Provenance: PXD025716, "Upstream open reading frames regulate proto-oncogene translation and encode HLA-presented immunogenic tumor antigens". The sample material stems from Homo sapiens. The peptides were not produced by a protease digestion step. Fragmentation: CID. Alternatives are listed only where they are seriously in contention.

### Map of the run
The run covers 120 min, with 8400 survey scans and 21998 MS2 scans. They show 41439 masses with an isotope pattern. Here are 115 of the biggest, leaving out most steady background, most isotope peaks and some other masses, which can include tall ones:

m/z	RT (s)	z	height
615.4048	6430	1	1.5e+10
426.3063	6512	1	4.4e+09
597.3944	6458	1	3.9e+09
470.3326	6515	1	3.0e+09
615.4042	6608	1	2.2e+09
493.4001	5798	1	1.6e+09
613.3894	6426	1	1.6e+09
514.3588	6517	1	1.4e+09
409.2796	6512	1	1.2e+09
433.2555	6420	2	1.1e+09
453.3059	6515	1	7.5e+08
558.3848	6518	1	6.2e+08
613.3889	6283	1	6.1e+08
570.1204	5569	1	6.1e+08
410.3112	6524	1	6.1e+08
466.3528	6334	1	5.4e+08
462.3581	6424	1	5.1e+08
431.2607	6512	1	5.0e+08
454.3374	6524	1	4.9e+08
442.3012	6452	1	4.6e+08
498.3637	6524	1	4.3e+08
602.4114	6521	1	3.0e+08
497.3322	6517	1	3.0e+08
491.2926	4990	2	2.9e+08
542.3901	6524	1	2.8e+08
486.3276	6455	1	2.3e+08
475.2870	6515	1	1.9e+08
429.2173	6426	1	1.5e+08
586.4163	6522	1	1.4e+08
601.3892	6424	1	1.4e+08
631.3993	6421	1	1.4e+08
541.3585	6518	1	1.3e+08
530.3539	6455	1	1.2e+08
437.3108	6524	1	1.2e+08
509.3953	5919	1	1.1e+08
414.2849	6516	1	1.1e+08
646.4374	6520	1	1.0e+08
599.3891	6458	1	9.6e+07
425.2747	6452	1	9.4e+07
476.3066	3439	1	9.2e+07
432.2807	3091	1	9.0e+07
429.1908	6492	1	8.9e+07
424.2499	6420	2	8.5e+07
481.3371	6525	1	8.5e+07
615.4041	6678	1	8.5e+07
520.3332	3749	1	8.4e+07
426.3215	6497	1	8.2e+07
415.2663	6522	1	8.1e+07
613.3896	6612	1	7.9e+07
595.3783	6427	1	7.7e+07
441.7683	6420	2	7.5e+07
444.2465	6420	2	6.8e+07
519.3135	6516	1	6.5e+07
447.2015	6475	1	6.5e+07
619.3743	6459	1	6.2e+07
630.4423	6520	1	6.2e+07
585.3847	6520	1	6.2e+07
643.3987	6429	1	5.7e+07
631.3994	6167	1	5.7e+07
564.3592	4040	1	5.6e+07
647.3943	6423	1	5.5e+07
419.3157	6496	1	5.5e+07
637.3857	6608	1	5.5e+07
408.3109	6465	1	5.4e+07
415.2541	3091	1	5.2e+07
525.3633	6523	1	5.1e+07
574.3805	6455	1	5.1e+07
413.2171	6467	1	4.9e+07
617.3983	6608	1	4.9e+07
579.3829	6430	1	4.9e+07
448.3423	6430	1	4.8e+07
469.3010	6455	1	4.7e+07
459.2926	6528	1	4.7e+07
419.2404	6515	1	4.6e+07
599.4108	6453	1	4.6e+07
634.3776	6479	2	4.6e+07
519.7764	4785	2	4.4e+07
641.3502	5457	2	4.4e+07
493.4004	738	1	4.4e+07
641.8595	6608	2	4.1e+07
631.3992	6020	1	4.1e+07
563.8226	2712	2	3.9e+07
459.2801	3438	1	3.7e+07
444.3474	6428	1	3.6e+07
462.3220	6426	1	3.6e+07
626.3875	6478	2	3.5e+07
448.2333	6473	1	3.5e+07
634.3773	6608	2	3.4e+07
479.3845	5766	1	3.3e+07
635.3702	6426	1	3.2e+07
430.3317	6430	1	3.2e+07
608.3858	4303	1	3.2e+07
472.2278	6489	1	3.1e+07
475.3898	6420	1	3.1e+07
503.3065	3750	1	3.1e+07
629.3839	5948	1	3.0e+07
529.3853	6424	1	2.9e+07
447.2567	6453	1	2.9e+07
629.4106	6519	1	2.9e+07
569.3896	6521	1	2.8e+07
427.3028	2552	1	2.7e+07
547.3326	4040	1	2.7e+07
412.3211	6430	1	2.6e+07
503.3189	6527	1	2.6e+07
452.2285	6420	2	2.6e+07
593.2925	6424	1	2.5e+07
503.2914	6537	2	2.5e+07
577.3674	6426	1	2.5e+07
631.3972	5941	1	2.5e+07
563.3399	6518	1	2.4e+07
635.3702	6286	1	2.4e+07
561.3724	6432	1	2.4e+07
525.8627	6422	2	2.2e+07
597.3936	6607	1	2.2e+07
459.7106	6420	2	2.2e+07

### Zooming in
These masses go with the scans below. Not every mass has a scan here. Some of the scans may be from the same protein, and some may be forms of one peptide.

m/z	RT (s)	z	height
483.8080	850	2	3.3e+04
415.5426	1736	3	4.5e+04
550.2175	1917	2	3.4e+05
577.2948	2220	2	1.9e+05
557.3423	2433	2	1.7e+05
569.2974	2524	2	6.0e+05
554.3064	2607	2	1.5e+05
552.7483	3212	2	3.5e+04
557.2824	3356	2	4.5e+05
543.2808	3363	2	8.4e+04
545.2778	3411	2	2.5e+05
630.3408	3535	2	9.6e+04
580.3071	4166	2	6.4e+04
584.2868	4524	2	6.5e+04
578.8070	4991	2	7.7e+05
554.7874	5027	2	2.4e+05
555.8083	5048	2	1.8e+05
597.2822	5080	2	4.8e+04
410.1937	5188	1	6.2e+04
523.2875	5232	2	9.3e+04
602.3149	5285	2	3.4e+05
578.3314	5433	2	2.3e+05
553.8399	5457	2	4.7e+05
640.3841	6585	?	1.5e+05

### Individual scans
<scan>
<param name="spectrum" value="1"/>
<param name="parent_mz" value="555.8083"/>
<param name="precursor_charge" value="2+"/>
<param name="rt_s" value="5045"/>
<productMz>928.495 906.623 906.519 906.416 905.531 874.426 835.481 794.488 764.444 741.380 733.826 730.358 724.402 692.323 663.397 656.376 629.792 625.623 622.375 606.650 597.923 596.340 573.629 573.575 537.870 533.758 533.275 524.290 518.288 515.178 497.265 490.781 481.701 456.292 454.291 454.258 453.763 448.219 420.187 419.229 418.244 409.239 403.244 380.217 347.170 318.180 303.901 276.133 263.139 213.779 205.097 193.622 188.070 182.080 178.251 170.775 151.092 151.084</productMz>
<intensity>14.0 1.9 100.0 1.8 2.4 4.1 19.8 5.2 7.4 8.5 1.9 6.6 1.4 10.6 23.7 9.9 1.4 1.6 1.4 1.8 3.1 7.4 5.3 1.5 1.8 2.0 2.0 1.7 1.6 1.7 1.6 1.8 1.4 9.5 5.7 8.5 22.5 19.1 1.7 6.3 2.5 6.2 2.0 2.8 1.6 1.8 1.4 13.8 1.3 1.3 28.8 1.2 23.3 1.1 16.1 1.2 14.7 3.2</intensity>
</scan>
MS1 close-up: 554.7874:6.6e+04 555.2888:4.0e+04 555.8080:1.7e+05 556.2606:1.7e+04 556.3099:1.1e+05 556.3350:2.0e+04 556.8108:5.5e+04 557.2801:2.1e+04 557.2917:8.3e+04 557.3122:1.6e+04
Peak identities: 205.097 y1 +W, 276.133 y2 +A, 347.170 y3 +A, 448.219 y4 +T, 403.244 b3 +RVF, 663.397 b5 +FI, 764.444 b6 +T, 835.481 b7 +A, 418.244 b7 2+, 906.519 b8 +A, 453.763 b8 2+, 409.239 b7-H2O 2+
Possible sequences:
- RVFFITAAW - 99%
Protein: Sodium/calcium exchanger 3 (SLC8A3, P57103)

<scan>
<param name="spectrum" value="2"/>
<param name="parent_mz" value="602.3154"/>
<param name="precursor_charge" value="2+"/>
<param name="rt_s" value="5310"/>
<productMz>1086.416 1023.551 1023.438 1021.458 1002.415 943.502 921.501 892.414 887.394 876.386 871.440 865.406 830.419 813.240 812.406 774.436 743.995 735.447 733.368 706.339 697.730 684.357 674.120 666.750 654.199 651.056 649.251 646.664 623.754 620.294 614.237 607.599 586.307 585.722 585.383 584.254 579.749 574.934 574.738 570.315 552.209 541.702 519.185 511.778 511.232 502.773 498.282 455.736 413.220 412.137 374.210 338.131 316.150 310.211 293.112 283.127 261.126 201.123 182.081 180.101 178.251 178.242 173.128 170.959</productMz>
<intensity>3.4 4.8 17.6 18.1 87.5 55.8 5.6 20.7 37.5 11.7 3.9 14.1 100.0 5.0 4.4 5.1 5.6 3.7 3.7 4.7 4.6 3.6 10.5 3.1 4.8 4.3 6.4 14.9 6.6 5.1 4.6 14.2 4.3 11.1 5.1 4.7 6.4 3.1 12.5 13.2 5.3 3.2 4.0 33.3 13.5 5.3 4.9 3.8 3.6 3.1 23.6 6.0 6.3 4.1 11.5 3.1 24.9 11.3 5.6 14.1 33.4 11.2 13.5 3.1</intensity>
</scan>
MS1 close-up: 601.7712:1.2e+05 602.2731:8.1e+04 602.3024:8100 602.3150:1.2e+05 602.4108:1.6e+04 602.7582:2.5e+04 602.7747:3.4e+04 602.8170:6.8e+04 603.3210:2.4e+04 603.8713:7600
Peak identities: 182.081 y1 +Y, 283.127 y2 +T, 586.307 y4 +RF, 733.368 y5 +F, 830.419 y6 +P, 943.502 y7 +L, 261.126 b2 +IM(+15.99), 374.210 b3 +L, 774.436 b6 +PFR, 921.501 b7 +F, 511.778 b8 2+ +T, 812.406 y6-H2O, 310.211 b3-CH4SO, 502.773 b8-H2O 2+, 570.315 prec-CH4SO 2+
Possible sequences:
- IM(+15.99)LPFRFTY - 99%
Protein: FAS-associated factor 2 (FAF2, Q96CS3)

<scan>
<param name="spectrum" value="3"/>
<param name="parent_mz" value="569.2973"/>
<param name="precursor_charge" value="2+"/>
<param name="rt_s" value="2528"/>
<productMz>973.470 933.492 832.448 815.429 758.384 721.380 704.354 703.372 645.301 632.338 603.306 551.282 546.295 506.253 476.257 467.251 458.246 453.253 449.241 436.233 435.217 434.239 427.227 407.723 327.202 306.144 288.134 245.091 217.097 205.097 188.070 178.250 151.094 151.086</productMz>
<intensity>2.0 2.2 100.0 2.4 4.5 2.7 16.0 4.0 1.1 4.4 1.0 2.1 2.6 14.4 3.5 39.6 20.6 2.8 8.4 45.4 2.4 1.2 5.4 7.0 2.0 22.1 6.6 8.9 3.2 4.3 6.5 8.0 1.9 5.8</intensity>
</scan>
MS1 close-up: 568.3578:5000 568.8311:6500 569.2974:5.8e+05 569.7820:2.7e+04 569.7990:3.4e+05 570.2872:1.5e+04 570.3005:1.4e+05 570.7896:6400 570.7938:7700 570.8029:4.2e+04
Peak identities: 205.097 y1 +W, 306.144 y2 +T, 434.239 y3 +K, 632.338 y5 +PT, 703.372 y6 +A, 435.217 b3 +RMF, 506.253 b4 +A, 603.306 b5 +P, 704.354 b6 +T, 832.448 b7 +K, 933.492 b8 +T, 467.251 b8 2+, 288.134 y2-H2O, 815.429 b7-NH3, 407.723 b7-H2O 2+, 458.246 b8-H2O 2+, 327.202 internal PTK
Possible sequences:
- RMFAPTKTW - 99%
Protein: Large ribosomal subunit protein uL4 (RPL4, P36578)

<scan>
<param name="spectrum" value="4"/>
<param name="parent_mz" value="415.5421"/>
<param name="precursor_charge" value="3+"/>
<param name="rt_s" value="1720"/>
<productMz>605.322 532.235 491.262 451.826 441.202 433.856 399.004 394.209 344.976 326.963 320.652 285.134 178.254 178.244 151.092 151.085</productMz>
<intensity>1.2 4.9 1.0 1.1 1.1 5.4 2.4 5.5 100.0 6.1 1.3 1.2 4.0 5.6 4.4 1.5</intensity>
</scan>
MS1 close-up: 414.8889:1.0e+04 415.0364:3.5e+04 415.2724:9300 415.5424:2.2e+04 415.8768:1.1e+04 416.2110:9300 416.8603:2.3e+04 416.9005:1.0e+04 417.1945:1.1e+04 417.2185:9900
Peak identities: 605.322 y4, 441.202 b3 +RM(+15.99)H, 285.134 b4 2+ +Q, 320.652 b5 2+ +A, 394.209 prec-CH4SO 3+
Possible sequences:
- RM(+15.99)HQAIMRW - 90%
Protein: DNA-binding protein SMUBP-2 (IGHMBP2, P38935)

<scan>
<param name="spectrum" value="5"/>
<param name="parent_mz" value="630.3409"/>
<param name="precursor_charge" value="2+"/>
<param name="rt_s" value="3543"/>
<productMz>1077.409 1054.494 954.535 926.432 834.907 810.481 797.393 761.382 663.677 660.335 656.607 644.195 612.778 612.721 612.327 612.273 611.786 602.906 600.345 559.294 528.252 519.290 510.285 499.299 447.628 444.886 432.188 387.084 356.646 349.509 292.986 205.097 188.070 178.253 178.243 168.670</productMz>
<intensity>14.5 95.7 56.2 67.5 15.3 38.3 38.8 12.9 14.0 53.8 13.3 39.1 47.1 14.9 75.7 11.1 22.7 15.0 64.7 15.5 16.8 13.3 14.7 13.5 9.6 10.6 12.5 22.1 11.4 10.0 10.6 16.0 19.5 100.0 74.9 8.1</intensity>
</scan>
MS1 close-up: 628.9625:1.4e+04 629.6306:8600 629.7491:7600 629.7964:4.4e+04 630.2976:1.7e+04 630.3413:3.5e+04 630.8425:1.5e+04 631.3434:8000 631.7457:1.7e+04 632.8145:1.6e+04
Peak identities: 205.097 y1 +W, 660.335 y6, 761.382 y7 +T, 499.299 b4, 600.345 b5 +T, 810.481 b7 +PI, 954.535 b9 +GS, 432.188 y4-H2O, 519.290 b10-H2O 2+
Possible sequences:
- RTIQTPIGSTW - 99%
Protein: U3 small nucleolar RNA-associated protein 14 homolog A (UTP14A, Q9BVJ6) (or a close relative)

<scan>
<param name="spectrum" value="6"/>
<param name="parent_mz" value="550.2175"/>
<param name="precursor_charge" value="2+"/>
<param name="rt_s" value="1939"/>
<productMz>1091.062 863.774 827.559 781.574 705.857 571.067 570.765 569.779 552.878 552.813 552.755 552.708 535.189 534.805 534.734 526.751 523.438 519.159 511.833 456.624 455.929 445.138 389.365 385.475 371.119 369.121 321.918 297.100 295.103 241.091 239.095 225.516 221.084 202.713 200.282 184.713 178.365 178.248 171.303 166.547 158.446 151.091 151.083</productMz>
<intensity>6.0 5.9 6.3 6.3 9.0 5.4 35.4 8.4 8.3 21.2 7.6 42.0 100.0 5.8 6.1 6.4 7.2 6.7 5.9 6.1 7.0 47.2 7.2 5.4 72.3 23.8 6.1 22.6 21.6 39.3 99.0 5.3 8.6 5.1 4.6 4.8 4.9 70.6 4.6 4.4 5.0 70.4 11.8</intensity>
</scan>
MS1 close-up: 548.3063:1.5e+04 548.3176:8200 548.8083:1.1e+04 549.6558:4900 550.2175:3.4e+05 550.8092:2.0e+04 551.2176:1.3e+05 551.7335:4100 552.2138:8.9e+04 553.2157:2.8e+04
Peak identities: none
Possible sequences: no peptide assigned

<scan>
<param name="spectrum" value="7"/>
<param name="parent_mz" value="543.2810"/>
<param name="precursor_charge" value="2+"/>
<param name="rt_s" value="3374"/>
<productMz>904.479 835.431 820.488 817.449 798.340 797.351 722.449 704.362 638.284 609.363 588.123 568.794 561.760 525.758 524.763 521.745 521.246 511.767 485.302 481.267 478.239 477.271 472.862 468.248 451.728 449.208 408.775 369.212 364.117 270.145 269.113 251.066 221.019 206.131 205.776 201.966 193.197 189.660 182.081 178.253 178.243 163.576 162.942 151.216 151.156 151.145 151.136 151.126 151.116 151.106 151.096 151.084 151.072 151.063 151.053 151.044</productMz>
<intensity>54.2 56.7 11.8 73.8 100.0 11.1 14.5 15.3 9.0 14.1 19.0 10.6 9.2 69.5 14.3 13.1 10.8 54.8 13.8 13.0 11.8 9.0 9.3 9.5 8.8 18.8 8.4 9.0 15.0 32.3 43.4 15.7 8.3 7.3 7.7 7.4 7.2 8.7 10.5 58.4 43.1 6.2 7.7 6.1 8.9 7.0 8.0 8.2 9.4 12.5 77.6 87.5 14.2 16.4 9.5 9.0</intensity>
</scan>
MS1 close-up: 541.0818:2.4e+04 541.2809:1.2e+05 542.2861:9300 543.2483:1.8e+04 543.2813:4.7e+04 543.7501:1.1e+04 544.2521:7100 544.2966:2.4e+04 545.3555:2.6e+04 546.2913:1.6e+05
Peak identities: 182.081 y1 +Y, 269.113 y2 +S, 481.267 y4 +VL, 609.363 y5 +K, 722.449 y6 +L, 364.117 b3 +M(+15.99)SE, 704.362 b6 +LKV, 817.449 b7 +L, 904.479 b8 +S
Possible sequences:
- M(+15.99)SELKVLSY - 99%
Protein: Mast/stem cell growth factor receptor Kit (KIT, P10721)

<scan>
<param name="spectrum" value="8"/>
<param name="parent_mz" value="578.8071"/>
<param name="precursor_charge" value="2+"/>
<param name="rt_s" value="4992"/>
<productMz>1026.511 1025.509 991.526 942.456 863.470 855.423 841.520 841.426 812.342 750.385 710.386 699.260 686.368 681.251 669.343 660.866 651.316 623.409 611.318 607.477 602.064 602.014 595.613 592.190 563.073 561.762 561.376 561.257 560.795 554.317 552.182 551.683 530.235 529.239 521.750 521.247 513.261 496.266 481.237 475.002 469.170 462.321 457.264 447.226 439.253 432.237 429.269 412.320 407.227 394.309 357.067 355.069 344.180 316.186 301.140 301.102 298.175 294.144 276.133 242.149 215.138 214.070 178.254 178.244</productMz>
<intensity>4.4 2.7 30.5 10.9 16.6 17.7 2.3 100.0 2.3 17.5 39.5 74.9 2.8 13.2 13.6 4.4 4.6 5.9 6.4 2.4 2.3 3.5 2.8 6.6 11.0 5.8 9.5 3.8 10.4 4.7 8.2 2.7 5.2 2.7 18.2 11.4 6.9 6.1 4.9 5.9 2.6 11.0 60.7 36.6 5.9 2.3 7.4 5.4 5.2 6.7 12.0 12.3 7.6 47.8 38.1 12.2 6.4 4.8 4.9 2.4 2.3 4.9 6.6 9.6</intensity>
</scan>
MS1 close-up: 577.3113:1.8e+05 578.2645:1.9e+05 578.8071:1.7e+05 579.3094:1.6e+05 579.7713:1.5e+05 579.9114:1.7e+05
Peak identities: 316.186 y3 +PSL, 447.226 y4 +M, 611.318 b5, 710.386 b6 +V, 841.426 b7 +M, 1025.509 b9 +PS, 513.261 b9 2+, 298.175 y3-H2O
Possible sequences:
- KTFSFVMPSL - 90%
Protein: Glucose-6-phosphate exchanger SLC37A4 (SLC37A4, O43826)
Looks chimeric with: KLYDMVLQF (2+, m/z 578.81): 294.144 y2, 407.227 y3, 651.316 b5, 750.385 b6, 863.470 b7, 991.526 b8

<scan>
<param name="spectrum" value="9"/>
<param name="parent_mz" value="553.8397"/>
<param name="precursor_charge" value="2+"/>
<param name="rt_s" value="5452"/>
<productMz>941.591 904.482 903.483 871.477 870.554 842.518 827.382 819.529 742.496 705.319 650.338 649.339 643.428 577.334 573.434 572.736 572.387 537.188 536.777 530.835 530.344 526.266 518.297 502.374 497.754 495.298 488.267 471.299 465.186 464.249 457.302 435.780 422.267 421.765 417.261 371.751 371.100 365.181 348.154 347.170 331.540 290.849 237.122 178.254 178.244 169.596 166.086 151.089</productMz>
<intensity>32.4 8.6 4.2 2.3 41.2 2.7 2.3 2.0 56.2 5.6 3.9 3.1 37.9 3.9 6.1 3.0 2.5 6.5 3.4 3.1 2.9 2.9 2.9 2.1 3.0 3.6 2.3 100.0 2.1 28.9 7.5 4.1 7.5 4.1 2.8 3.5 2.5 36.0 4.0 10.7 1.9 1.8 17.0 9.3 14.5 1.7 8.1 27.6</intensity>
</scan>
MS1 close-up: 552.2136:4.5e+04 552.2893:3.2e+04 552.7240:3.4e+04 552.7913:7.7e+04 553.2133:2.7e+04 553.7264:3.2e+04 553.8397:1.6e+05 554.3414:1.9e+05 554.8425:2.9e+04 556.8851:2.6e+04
Peak identities: 166.086 y1 +F, 237.122 y2 +A, 365.181 y3 +Q, 464.249 y4 +V, 577.334 y5 +L, 417.261 b3 +RLF, 530.344 b4 +L, 643.428 b5 +L, 742.496 b6 +V, 371.751 b6 2+, 870.554 b7 +Q, 435.780 b7 2+, 941.591 b8 +A, 471.299 b8 2+, 347.170 y3-H2O, 348.154 y3-NH3
Possible sequences:
- RLFLLVQAF - 99%
Protein: ATP-dependent RNA helicase DDX51 (DDX51, Q8N8A6)

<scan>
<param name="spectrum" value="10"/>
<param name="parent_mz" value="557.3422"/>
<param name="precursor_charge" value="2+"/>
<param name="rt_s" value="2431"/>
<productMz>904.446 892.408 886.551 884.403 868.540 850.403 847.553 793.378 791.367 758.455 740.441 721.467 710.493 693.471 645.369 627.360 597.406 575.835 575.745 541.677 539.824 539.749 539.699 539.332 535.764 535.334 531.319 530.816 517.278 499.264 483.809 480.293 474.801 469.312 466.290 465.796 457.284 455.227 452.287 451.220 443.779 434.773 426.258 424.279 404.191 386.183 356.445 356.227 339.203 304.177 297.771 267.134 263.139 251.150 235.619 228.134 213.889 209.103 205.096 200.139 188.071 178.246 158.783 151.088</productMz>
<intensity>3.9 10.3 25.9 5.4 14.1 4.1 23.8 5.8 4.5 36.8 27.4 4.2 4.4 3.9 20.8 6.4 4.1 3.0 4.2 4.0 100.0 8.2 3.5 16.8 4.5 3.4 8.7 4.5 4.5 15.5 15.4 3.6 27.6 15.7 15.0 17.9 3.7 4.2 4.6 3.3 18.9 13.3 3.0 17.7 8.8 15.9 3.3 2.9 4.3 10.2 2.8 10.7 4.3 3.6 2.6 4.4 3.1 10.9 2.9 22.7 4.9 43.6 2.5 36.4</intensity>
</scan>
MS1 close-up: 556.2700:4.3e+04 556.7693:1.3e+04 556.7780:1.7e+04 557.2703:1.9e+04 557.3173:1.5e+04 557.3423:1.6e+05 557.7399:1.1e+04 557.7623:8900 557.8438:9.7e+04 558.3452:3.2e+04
Peak identities: 267.134 y2 +TF, 404.191 y3 +H, 517.278 y4 +L, 645.369 y5 +K, 758.455 y6 +L, 886.551 y7 +K, 443.779 y7 2+, 228.134 b2 +NL, 356.227 b3 +K, 469.312 b4 +L, 597.406 b5 +K, 710.493 b6 +L, 847.553 b7 +H, 424.279 b7 2+, 474.801 b8 2+ +T, 386.183 y3-H2O, 499.264 y4-H2O, 627.360 y5-H2O, 740.441 y6-H2O, 868.540 y7-H2O, 434.773 y7-H2O 2+, 339.203 b3-NH3, 452.287 b4-NH3, 693.471 b6-NH3, 465.796 b8-H2O 2+, 466.290 b8-NH3 2+, 200.139 a2, 251.150 internal LH, 480.293 internal KLHT
Possible sequences:
- NLKLKLHTF - 99%
Protein: Histone-binding protein RBBP7 (RBBP7, Q16576)

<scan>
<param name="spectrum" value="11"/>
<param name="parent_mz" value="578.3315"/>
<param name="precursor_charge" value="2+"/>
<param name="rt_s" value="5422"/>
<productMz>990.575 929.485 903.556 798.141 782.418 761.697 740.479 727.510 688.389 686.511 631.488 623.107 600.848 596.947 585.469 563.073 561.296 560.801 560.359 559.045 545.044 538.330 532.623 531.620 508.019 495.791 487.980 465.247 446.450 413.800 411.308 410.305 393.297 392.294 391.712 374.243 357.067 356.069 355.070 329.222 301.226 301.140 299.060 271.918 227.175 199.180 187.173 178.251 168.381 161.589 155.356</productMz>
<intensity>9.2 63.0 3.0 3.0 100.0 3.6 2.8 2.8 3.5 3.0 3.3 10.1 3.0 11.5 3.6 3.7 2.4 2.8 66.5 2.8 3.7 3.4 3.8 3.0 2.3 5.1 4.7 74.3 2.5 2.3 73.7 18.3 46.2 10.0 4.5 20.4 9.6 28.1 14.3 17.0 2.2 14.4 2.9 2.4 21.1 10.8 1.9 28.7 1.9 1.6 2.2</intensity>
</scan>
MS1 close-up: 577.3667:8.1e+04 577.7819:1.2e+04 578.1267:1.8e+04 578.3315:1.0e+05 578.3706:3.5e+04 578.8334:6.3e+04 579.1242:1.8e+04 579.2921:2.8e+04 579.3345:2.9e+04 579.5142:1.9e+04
Peak identities: 782.418 y6, 391.712 y6 2+, 929.485 y7 +F, 465.247 y7 2+, 227.175 b2 +LL, 374.243 b3 +F, 740.479 b6 +PLR, 990.575 b8 +YS, 495.791 b8 2+, 199.180 a2
Possible sequences:
- LLFPLRYSF - 99%
Protein: Myotubularin-related protein 5 (SBF1, O95248)

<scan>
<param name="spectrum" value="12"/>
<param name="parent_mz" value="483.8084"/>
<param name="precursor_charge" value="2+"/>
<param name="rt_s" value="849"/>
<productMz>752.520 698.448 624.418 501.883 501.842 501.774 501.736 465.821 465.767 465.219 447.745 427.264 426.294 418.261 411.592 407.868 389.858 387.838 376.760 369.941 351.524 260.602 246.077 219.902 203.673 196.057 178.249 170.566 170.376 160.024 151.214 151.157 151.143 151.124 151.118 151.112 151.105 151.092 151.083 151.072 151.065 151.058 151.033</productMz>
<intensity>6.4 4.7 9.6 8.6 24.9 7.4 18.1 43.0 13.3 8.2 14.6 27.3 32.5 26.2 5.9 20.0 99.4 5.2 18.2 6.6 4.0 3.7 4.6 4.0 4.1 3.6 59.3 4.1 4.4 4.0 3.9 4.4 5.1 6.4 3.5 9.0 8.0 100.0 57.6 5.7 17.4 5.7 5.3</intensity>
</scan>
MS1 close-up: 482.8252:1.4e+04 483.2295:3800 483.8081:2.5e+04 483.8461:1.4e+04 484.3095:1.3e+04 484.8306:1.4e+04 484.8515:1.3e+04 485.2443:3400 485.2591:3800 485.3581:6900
Peak identities: 624.418 y5, 376.760 y6 2+ +K, 426.294 y7 2+ +V, 698.448 b6, 418.261 b7 2+ +H
Possible sequences:
- DVKKKVHL - 90%
Protein: DNA primase small subunit (PRIM1, P49642)

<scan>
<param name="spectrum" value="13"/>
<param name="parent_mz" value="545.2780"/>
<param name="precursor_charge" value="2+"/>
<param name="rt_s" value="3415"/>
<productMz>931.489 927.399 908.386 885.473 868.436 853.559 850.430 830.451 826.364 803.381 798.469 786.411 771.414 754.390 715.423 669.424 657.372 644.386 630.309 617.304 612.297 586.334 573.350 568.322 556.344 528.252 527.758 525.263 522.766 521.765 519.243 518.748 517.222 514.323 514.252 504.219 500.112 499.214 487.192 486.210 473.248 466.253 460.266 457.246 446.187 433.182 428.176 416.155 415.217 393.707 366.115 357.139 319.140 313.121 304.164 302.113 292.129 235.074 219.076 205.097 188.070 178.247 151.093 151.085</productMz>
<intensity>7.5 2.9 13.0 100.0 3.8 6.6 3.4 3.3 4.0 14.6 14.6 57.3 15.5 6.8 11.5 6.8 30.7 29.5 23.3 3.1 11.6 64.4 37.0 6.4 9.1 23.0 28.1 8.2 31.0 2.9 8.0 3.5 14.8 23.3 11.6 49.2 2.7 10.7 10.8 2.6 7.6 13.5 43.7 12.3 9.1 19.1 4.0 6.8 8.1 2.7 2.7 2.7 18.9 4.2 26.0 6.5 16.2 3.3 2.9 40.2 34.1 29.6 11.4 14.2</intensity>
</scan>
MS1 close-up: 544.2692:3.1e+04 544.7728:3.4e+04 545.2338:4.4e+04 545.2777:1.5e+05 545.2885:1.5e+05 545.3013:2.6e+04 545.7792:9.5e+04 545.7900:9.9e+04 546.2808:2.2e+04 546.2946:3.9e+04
Peak identities: 205.097 y1 +W, 319.140 y2 +N, 433.182 y3 +N, 504.219 y4 +A, 617.304 y5 +I, 803.381 y6 +W, 473.248 b4, 586.334 b5 +I, 657.372 b6 +A, 771.414 b7 +N, 302.113 y2-NH3, 416.155 y3-NH3, 486.210 y4-H2O, 487.192 y4-NH3, 568.322 b5-H2O, 754.390 b7-NH3, 868.436 b8-NH3
Possible sequences:
- GTKWIANNW - 99%
Protein: Transmembrane prolyl 4-hydroxylase (P4HTM, Q9NXG6)
Looks chimeric with: SATDAAIRVW (2+, m/z 545.29): 304.164 y2, 446.187 b5, 460.266 y3, 517.222 b6, 573.350 y4, 630.309 b7, 644.386 y5, 715.423 y6, 786.411 b8, 830.451 y7, 885.473 b9

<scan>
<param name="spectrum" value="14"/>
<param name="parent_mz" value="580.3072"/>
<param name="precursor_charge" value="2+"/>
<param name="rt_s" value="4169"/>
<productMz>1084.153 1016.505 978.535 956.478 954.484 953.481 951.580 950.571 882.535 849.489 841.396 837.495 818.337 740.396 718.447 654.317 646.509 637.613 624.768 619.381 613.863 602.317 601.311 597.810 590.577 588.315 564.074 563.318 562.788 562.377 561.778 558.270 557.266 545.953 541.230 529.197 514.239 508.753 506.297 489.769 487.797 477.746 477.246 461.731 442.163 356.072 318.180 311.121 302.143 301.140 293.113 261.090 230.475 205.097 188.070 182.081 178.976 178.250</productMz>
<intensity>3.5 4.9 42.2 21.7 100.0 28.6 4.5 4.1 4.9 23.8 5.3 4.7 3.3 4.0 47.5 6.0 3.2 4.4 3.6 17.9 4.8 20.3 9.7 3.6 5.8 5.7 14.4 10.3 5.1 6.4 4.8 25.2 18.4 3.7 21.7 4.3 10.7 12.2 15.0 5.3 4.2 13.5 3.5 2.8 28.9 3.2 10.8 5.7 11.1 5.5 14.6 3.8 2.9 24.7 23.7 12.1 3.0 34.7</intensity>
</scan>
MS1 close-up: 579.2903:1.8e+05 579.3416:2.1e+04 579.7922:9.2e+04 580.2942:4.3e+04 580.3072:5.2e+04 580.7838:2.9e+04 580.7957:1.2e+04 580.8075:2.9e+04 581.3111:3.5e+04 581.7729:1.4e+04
Peak identities: 182.081 y1 +Y, 311.121 y2 +E, 442.163 y3 +M, 541.230 y4 +V, 654.317 y5 +L, 506.297 b4, 619.381 b5 +L, 718.447 b6 +V, 849.489 b7 +M, 978.535 b8 +E, 489.769 b8 2+, 293.113 y2-H2O
Possible sequences:
- KTLYLVMEY - 99%
Protein: Serine/threonine-protein kinase MARK1 (MARK1, Q9P0L2) (or a close relative)

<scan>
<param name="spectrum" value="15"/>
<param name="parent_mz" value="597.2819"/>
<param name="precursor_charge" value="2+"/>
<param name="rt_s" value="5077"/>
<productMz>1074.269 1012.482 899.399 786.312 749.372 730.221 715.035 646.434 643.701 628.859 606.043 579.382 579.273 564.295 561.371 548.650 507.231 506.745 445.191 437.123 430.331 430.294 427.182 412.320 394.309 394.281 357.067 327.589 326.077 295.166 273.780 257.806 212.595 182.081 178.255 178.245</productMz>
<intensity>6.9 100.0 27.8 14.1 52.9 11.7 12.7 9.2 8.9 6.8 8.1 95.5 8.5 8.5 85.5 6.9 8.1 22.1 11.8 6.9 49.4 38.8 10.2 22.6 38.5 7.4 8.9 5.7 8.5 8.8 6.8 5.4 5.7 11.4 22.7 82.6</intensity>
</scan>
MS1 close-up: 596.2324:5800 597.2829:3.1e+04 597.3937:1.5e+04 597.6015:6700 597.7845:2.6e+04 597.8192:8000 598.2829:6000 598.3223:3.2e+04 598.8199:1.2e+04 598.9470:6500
Peak identities: 182.081 y1 +Y, 295.166 y2 +L, 749.372 y6, 445.191 b4, 786.312 b7 +PDE, 899.399 b8 +L, 1012.482 b9 +L, 427.182 b4-H2O
Possible sequences:
- ESDLPDELLY - 90%
Protein: LanC-like protein 2 (LANCL2, Q9NS86)

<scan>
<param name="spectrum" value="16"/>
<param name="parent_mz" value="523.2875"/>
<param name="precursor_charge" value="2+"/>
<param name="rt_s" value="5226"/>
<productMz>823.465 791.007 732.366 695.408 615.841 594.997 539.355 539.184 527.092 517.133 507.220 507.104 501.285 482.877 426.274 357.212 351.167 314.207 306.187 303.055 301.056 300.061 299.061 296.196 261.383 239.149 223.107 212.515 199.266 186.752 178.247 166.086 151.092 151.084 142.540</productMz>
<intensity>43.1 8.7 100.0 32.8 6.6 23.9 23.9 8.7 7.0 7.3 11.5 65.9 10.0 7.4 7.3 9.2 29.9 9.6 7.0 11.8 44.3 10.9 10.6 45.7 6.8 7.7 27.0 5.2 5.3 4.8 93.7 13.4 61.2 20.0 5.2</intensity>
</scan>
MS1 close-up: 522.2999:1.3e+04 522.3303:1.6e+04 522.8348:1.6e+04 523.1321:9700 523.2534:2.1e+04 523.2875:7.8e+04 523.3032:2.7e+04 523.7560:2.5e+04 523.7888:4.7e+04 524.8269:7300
Peak identities: 166.086 y1 +F, 223.107 y2 +G, 351.167 y3 +Q, 732.366 y7, 314.207 b3 +ISL, 695.408 b7, 823.465 b8 +Q, 296.196 b3-H2O
Possible sequences:
- ISLPNGLQGF - 90%
Protein: Protein RRP5 homolog (PDCD11, Q14690)

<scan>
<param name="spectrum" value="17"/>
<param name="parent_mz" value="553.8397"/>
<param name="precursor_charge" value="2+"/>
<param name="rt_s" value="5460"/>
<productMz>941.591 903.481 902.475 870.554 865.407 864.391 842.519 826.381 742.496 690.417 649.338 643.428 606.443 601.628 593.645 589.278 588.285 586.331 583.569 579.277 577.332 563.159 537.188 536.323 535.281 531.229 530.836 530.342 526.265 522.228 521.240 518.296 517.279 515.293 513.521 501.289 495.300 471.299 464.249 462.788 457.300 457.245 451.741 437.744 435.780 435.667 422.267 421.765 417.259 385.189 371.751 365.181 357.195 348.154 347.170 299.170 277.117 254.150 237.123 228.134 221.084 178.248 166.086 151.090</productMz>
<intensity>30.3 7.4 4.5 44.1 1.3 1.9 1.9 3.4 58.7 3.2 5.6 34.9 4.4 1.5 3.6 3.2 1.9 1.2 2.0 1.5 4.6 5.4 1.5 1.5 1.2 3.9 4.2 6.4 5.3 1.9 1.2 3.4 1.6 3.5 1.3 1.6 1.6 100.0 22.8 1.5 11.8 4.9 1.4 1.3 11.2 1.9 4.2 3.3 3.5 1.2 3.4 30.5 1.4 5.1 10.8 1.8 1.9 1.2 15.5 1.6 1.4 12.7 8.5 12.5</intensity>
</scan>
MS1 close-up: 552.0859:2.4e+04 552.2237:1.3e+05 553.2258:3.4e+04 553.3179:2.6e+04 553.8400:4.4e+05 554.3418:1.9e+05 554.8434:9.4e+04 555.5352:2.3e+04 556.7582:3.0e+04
The same precursor as scan 9 and at about the same time. Recurring here: that scan's b7 2+, b8, b8 2+, y1, y2, y3, y4 and y5.
Peak identities: 166.086 y1 +F, 237.123 y2 +A, 365.181 y3 +Q, 464.249 y4 +V, 577.332 y5 +L, 690.417 y6 +L, 417.259 b3 +RLF, 530.342 b4 +L, 643.428 b5 +L, 742.496 b6 +V, 371.751 b6 2+, 870.554 b7 +Q, 435.780 b7 2+, 941.591 b8 +A, 471.299 b8 2+, 347.170 y3-H2O, 348.154 y3-NH3, 462.788 b8-NH3 2+, 228.134 internal VQ, 299.170 internal VQA
Possible sequences:
- RLFLLVQAF - 99%
Protein: ATP-dependent RNA helicase DDX51 (DDX51, Q8N8A6)

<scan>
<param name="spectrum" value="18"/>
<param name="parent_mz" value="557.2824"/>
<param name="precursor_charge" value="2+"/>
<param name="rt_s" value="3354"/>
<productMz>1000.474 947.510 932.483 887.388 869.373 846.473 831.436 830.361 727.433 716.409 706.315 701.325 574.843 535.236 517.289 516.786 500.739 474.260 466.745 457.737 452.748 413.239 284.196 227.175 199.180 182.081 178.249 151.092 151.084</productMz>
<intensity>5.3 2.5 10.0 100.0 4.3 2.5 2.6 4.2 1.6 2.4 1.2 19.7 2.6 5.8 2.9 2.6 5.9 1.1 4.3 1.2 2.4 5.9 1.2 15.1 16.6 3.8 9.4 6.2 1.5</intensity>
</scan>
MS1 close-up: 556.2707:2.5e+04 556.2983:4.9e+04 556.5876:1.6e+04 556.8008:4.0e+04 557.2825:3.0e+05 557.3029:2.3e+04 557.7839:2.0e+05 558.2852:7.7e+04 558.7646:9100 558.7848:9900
Peak identities: 182.081 y1 +Y, 701.325 y5, 830.361 y6 +E, 887.388 y7 +G, 1000.474 y8 +L, 500.739 y8 2+, 227.175 b2 +IL, 284.196 b3 +G, 413.239 b4 +E, 716.409 b6 +FR, 831.436 b7 +D, 932.483 b8 +T, 466.745 b8 2+, 869.373 y7-H2O, 457.737 b8-H2O 2+, 199.180 a2
Possible sequences:
- ILGEFRDTY - 99%
Protein: Chromodomain-helicase-DNA-binding protein 9 (CHD9, Q3L8U1)

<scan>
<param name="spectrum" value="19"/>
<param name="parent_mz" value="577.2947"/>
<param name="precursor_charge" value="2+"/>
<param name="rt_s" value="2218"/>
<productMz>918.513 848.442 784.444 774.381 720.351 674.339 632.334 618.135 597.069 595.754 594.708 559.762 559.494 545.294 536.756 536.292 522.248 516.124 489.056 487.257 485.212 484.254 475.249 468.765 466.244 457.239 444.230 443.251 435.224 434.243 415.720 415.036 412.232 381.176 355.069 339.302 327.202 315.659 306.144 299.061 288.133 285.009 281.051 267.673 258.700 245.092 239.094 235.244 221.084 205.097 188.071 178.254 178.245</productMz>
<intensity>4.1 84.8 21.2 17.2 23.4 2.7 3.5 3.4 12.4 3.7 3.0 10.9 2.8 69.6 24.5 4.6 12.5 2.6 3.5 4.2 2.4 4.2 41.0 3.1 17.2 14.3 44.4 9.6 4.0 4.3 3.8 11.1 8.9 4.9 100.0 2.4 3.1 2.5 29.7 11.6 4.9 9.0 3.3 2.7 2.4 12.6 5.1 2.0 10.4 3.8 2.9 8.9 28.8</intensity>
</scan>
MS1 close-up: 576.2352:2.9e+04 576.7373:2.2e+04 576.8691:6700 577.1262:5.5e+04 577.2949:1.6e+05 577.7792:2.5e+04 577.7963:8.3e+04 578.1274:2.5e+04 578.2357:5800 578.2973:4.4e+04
Relative to scan 3, this peptide measures about 15.99 Da heavier. Shared peaks include scan 3's y1, y2, y3 and y5. Moved by the same mass, divided by the ion's charge: that scan's b4 to 522.248, b6 to 720.351, b7 to 848.442, b8 2+ to 475.249.
Peak identities: 205.097 y1 +W, 306.144 y2 +T, 434.243 y3 +K, 632.334 y5 +PT, 522.248 b4, 720.351 b6 +PT, 848.442 b7 +K, 475.249 b8 2+ +T, 288.133 y2-H2O, 784.444 b7-CH4SO, 415.720 b7-H2O 2+, 466.244 b8-H2O 2+, 545.294 prec-CH4SO 2+, 327.202 internal PTK
Possible sequences:
- RM(+15.99)FAPTKTW - 99%
Protein: Large ribosomal subunit protein uL4 (RPL4, P36578)

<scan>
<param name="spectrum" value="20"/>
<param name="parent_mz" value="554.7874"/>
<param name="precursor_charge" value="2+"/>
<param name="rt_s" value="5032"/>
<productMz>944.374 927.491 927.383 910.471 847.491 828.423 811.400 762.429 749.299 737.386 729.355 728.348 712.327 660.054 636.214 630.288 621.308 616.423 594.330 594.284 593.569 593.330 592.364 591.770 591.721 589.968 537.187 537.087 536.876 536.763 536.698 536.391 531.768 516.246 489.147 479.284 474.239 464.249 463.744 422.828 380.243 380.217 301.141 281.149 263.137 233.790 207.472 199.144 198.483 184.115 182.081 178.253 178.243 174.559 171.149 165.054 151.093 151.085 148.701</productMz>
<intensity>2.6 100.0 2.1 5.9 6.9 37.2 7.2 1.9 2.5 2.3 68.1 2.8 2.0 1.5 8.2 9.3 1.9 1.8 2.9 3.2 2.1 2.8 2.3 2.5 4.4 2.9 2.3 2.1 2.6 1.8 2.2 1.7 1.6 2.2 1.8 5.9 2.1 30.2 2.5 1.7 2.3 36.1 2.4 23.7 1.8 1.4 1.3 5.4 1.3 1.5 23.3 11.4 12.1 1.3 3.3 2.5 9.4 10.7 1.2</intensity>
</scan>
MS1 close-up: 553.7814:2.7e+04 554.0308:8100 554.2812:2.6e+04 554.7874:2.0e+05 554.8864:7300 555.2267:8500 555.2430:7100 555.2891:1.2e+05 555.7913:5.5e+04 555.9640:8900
Peak identities: 182.081 y1 +Y, 281.149 y2 +V, 380.217 y3 +V, 479.284 y4 +V, 593.330 y5 +N, 516.246 b4, 630.288 b5 +N, 729.355 b6 +V, 828.423 b7 +V, 927.491 b8 +V, 263.137 y2-H2O, 712.327 b6-NH3, 811.400 b7-NH3, 910.471 b8-NH3, 171.149 internal VV-CO, 199.144 internal VV
Possible sequences:
- WTDINVVVY - 99%
Protein: Chromodomain-helicase-DNA-binding protein 9 (CHD9, Q3L8U1)

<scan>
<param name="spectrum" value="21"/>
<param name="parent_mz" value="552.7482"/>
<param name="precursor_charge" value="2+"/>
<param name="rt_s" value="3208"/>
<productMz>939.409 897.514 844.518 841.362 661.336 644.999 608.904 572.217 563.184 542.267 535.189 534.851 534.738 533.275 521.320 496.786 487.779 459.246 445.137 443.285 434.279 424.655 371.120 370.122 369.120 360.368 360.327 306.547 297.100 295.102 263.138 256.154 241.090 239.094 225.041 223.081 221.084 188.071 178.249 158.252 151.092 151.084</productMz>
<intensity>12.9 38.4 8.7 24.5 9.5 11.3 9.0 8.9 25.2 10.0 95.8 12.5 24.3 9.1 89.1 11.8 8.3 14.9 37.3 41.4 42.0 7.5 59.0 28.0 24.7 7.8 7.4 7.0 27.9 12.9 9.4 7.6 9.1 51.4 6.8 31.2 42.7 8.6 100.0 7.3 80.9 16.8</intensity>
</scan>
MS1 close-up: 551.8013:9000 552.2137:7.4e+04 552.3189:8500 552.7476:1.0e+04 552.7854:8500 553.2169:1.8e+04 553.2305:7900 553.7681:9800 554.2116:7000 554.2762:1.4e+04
Peak identities: 572.217 y4, 533.275 b5, 661.336 b6 +Q, 939.409 b8 +M(+15.99)M
Possible sequences:
- KMSSVQM(+15.99)MF - 75%
- KMSSVQMM(+15.99)F - 15%
Localization is not certain.
Protein: Adenosine 3'-phospho 5'-phosphosulfate transporter 1 (SLC35B2, Q8TB61)

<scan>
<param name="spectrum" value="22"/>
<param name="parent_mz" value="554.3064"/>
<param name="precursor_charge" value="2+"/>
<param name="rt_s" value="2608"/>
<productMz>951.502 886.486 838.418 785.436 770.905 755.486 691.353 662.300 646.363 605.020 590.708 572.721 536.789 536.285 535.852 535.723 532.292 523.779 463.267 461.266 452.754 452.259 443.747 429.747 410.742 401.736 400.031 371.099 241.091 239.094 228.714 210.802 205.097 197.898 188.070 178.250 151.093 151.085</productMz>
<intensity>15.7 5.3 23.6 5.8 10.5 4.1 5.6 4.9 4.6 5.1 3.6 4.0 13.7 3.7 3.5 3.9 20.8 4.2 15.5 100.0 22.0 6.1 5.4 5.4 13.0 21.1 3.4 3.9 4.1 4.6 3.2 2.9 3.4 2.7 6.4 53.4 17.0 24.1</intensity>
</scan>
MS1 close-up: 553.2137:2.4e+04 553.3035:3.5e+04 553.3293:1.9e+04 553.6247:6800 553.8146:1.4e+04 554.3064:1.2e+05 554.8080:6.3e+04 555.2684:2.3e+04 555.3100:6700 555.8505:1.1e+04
Peak identities: 205.097 y1 +W, 691.353 y6, 838.418 y7 +F, 951.502 y8 +L, 646.363 b6, 401.736 b7 2+ +R, 452.259 b8 2+ +T, 785.436 b7-NH3, 886.486 b8-NH3, 443.747 b8-NH3 2+
Possible sequences:
- RLFGATRTW - 99%
Protein: Large ribosomal subunit protein mL54 (MRPL54, Q6P161)

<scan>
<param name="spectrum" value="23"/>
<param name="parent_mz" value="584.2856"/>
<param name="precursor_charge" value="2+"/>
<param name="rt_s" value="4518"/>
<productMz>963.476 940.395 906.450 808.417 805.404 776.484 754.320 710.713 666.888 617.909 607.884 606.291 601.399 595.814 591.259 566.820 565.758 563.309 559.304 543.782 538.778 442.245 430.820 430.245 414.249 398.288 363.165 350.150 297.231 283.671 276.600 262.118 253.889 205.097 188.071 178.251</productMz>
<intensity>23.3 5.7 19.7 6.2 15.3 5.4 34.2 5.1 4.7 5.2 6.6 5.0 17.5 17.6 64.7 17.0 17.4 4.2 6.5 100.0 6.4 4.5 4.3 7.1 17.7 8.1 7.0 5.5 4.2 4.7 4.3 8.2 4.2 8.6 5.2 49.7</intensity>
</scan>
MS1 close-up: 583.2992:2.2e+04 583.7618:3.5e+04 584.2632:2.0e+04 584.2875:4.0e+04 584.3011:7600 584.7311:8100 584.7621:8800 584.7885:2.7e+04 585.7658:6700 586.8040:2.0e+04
Peak identities: 205.097 y1 +W, 262.118 y2 +G, 363.165 y3 +T, 591.259 y5 +PM, 754.320 y6 +Y, 940.395 y7 +W, 414.249 b3 +KVW, 805.404 b6 +YPM, 906.450 b7 +T, 963.476 b8 +G, 559.304 b4-H2O
Possible sequences:
- KVWYPMTGW - 99%
Protein: DmX-like protein 2 (DMXL2, Q8TDJ6)

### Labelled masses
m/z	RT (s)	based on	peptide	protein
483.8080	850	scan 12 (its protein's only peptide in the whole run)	DVKKKVHL	PRIM1 (rests on one peptide)
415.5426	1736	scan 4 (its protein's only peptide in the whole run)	RM(+15.99)HQAIMRW	IGHMBP2 (rests on one peptide)
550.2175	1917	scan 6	unknown	-
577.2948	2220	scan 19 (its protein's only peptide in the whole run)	RM(+15.99)FAPTKTW	RPL4 (rests on one peptide)
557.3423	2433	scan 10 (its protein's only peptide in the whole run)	NLKLKLHTF	RBBP7 (rests on one peptide)
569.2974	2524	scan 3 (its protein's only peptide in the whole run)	RMFAPTKTW	RPL4 (rests on one peptide)
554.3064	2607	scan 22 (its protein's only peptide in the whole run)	RLFGATRTW	MRPL54 (rests on one peptide)
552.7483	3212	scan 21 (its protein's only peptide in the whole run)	KMSSVQM(+15.99)MF (site uncertain)	SLC35B2 (rests on one peptide)
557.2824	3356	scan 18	ILGEFRDTY	CHD9
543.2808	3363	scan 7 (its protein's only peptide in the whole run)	M(+15.99)SELKVLSY	KIT (rests on one peptide)
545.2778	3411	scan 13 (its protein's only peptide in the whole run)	GTKWIANNW	P4HTM (rests on one peptide)
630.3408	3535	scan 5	RTIQTPIGSTW	UTP14A (or a close relative)
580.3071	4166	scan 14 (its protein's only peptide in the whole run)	KTLYLVMEY	MARK1 (or a close relative) (rests on one peptide)
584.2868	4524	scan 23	KVWYPMTGW	DMXL2
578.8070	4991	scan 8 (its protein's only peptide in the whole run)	KTFSFVMPSL	SLC37A4 (rests on one peptide)
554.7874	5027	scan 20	WTDINVVVY	CHD9
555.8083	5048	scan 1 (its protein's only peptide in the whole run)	RVFFITAAW	SLC8A3 (rests on one peptide)
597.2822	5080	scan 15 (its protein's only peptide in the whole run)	ESDLPDELLY	LANCL2 (rests on one peptide)
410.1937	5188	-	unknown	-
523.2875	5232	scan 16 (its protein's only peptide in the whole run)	ISLPNGLQGF	PDCD11 (rests on one peptide)
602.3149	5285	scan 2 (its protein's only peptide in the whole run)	IM(+15.99)LPFRFTY	FAF2 (rests on one peptide)
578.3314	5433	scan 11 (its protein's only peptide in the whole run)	LLFPLRYSF	SBF1 (rests on one peptide)
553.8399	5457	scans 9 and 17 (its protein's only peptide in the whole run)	RLFLLVQAF	DDX51 (rests on one peptide)
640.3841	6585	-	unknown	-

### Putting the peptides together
- Scans 18 and 20: 2 peptides of Chromodomain-helicase-DNA-binding protein 9 (CHD9, Q3L8U1). These scans cover residues 930-938 and 1157-1165 of its 2897 residues.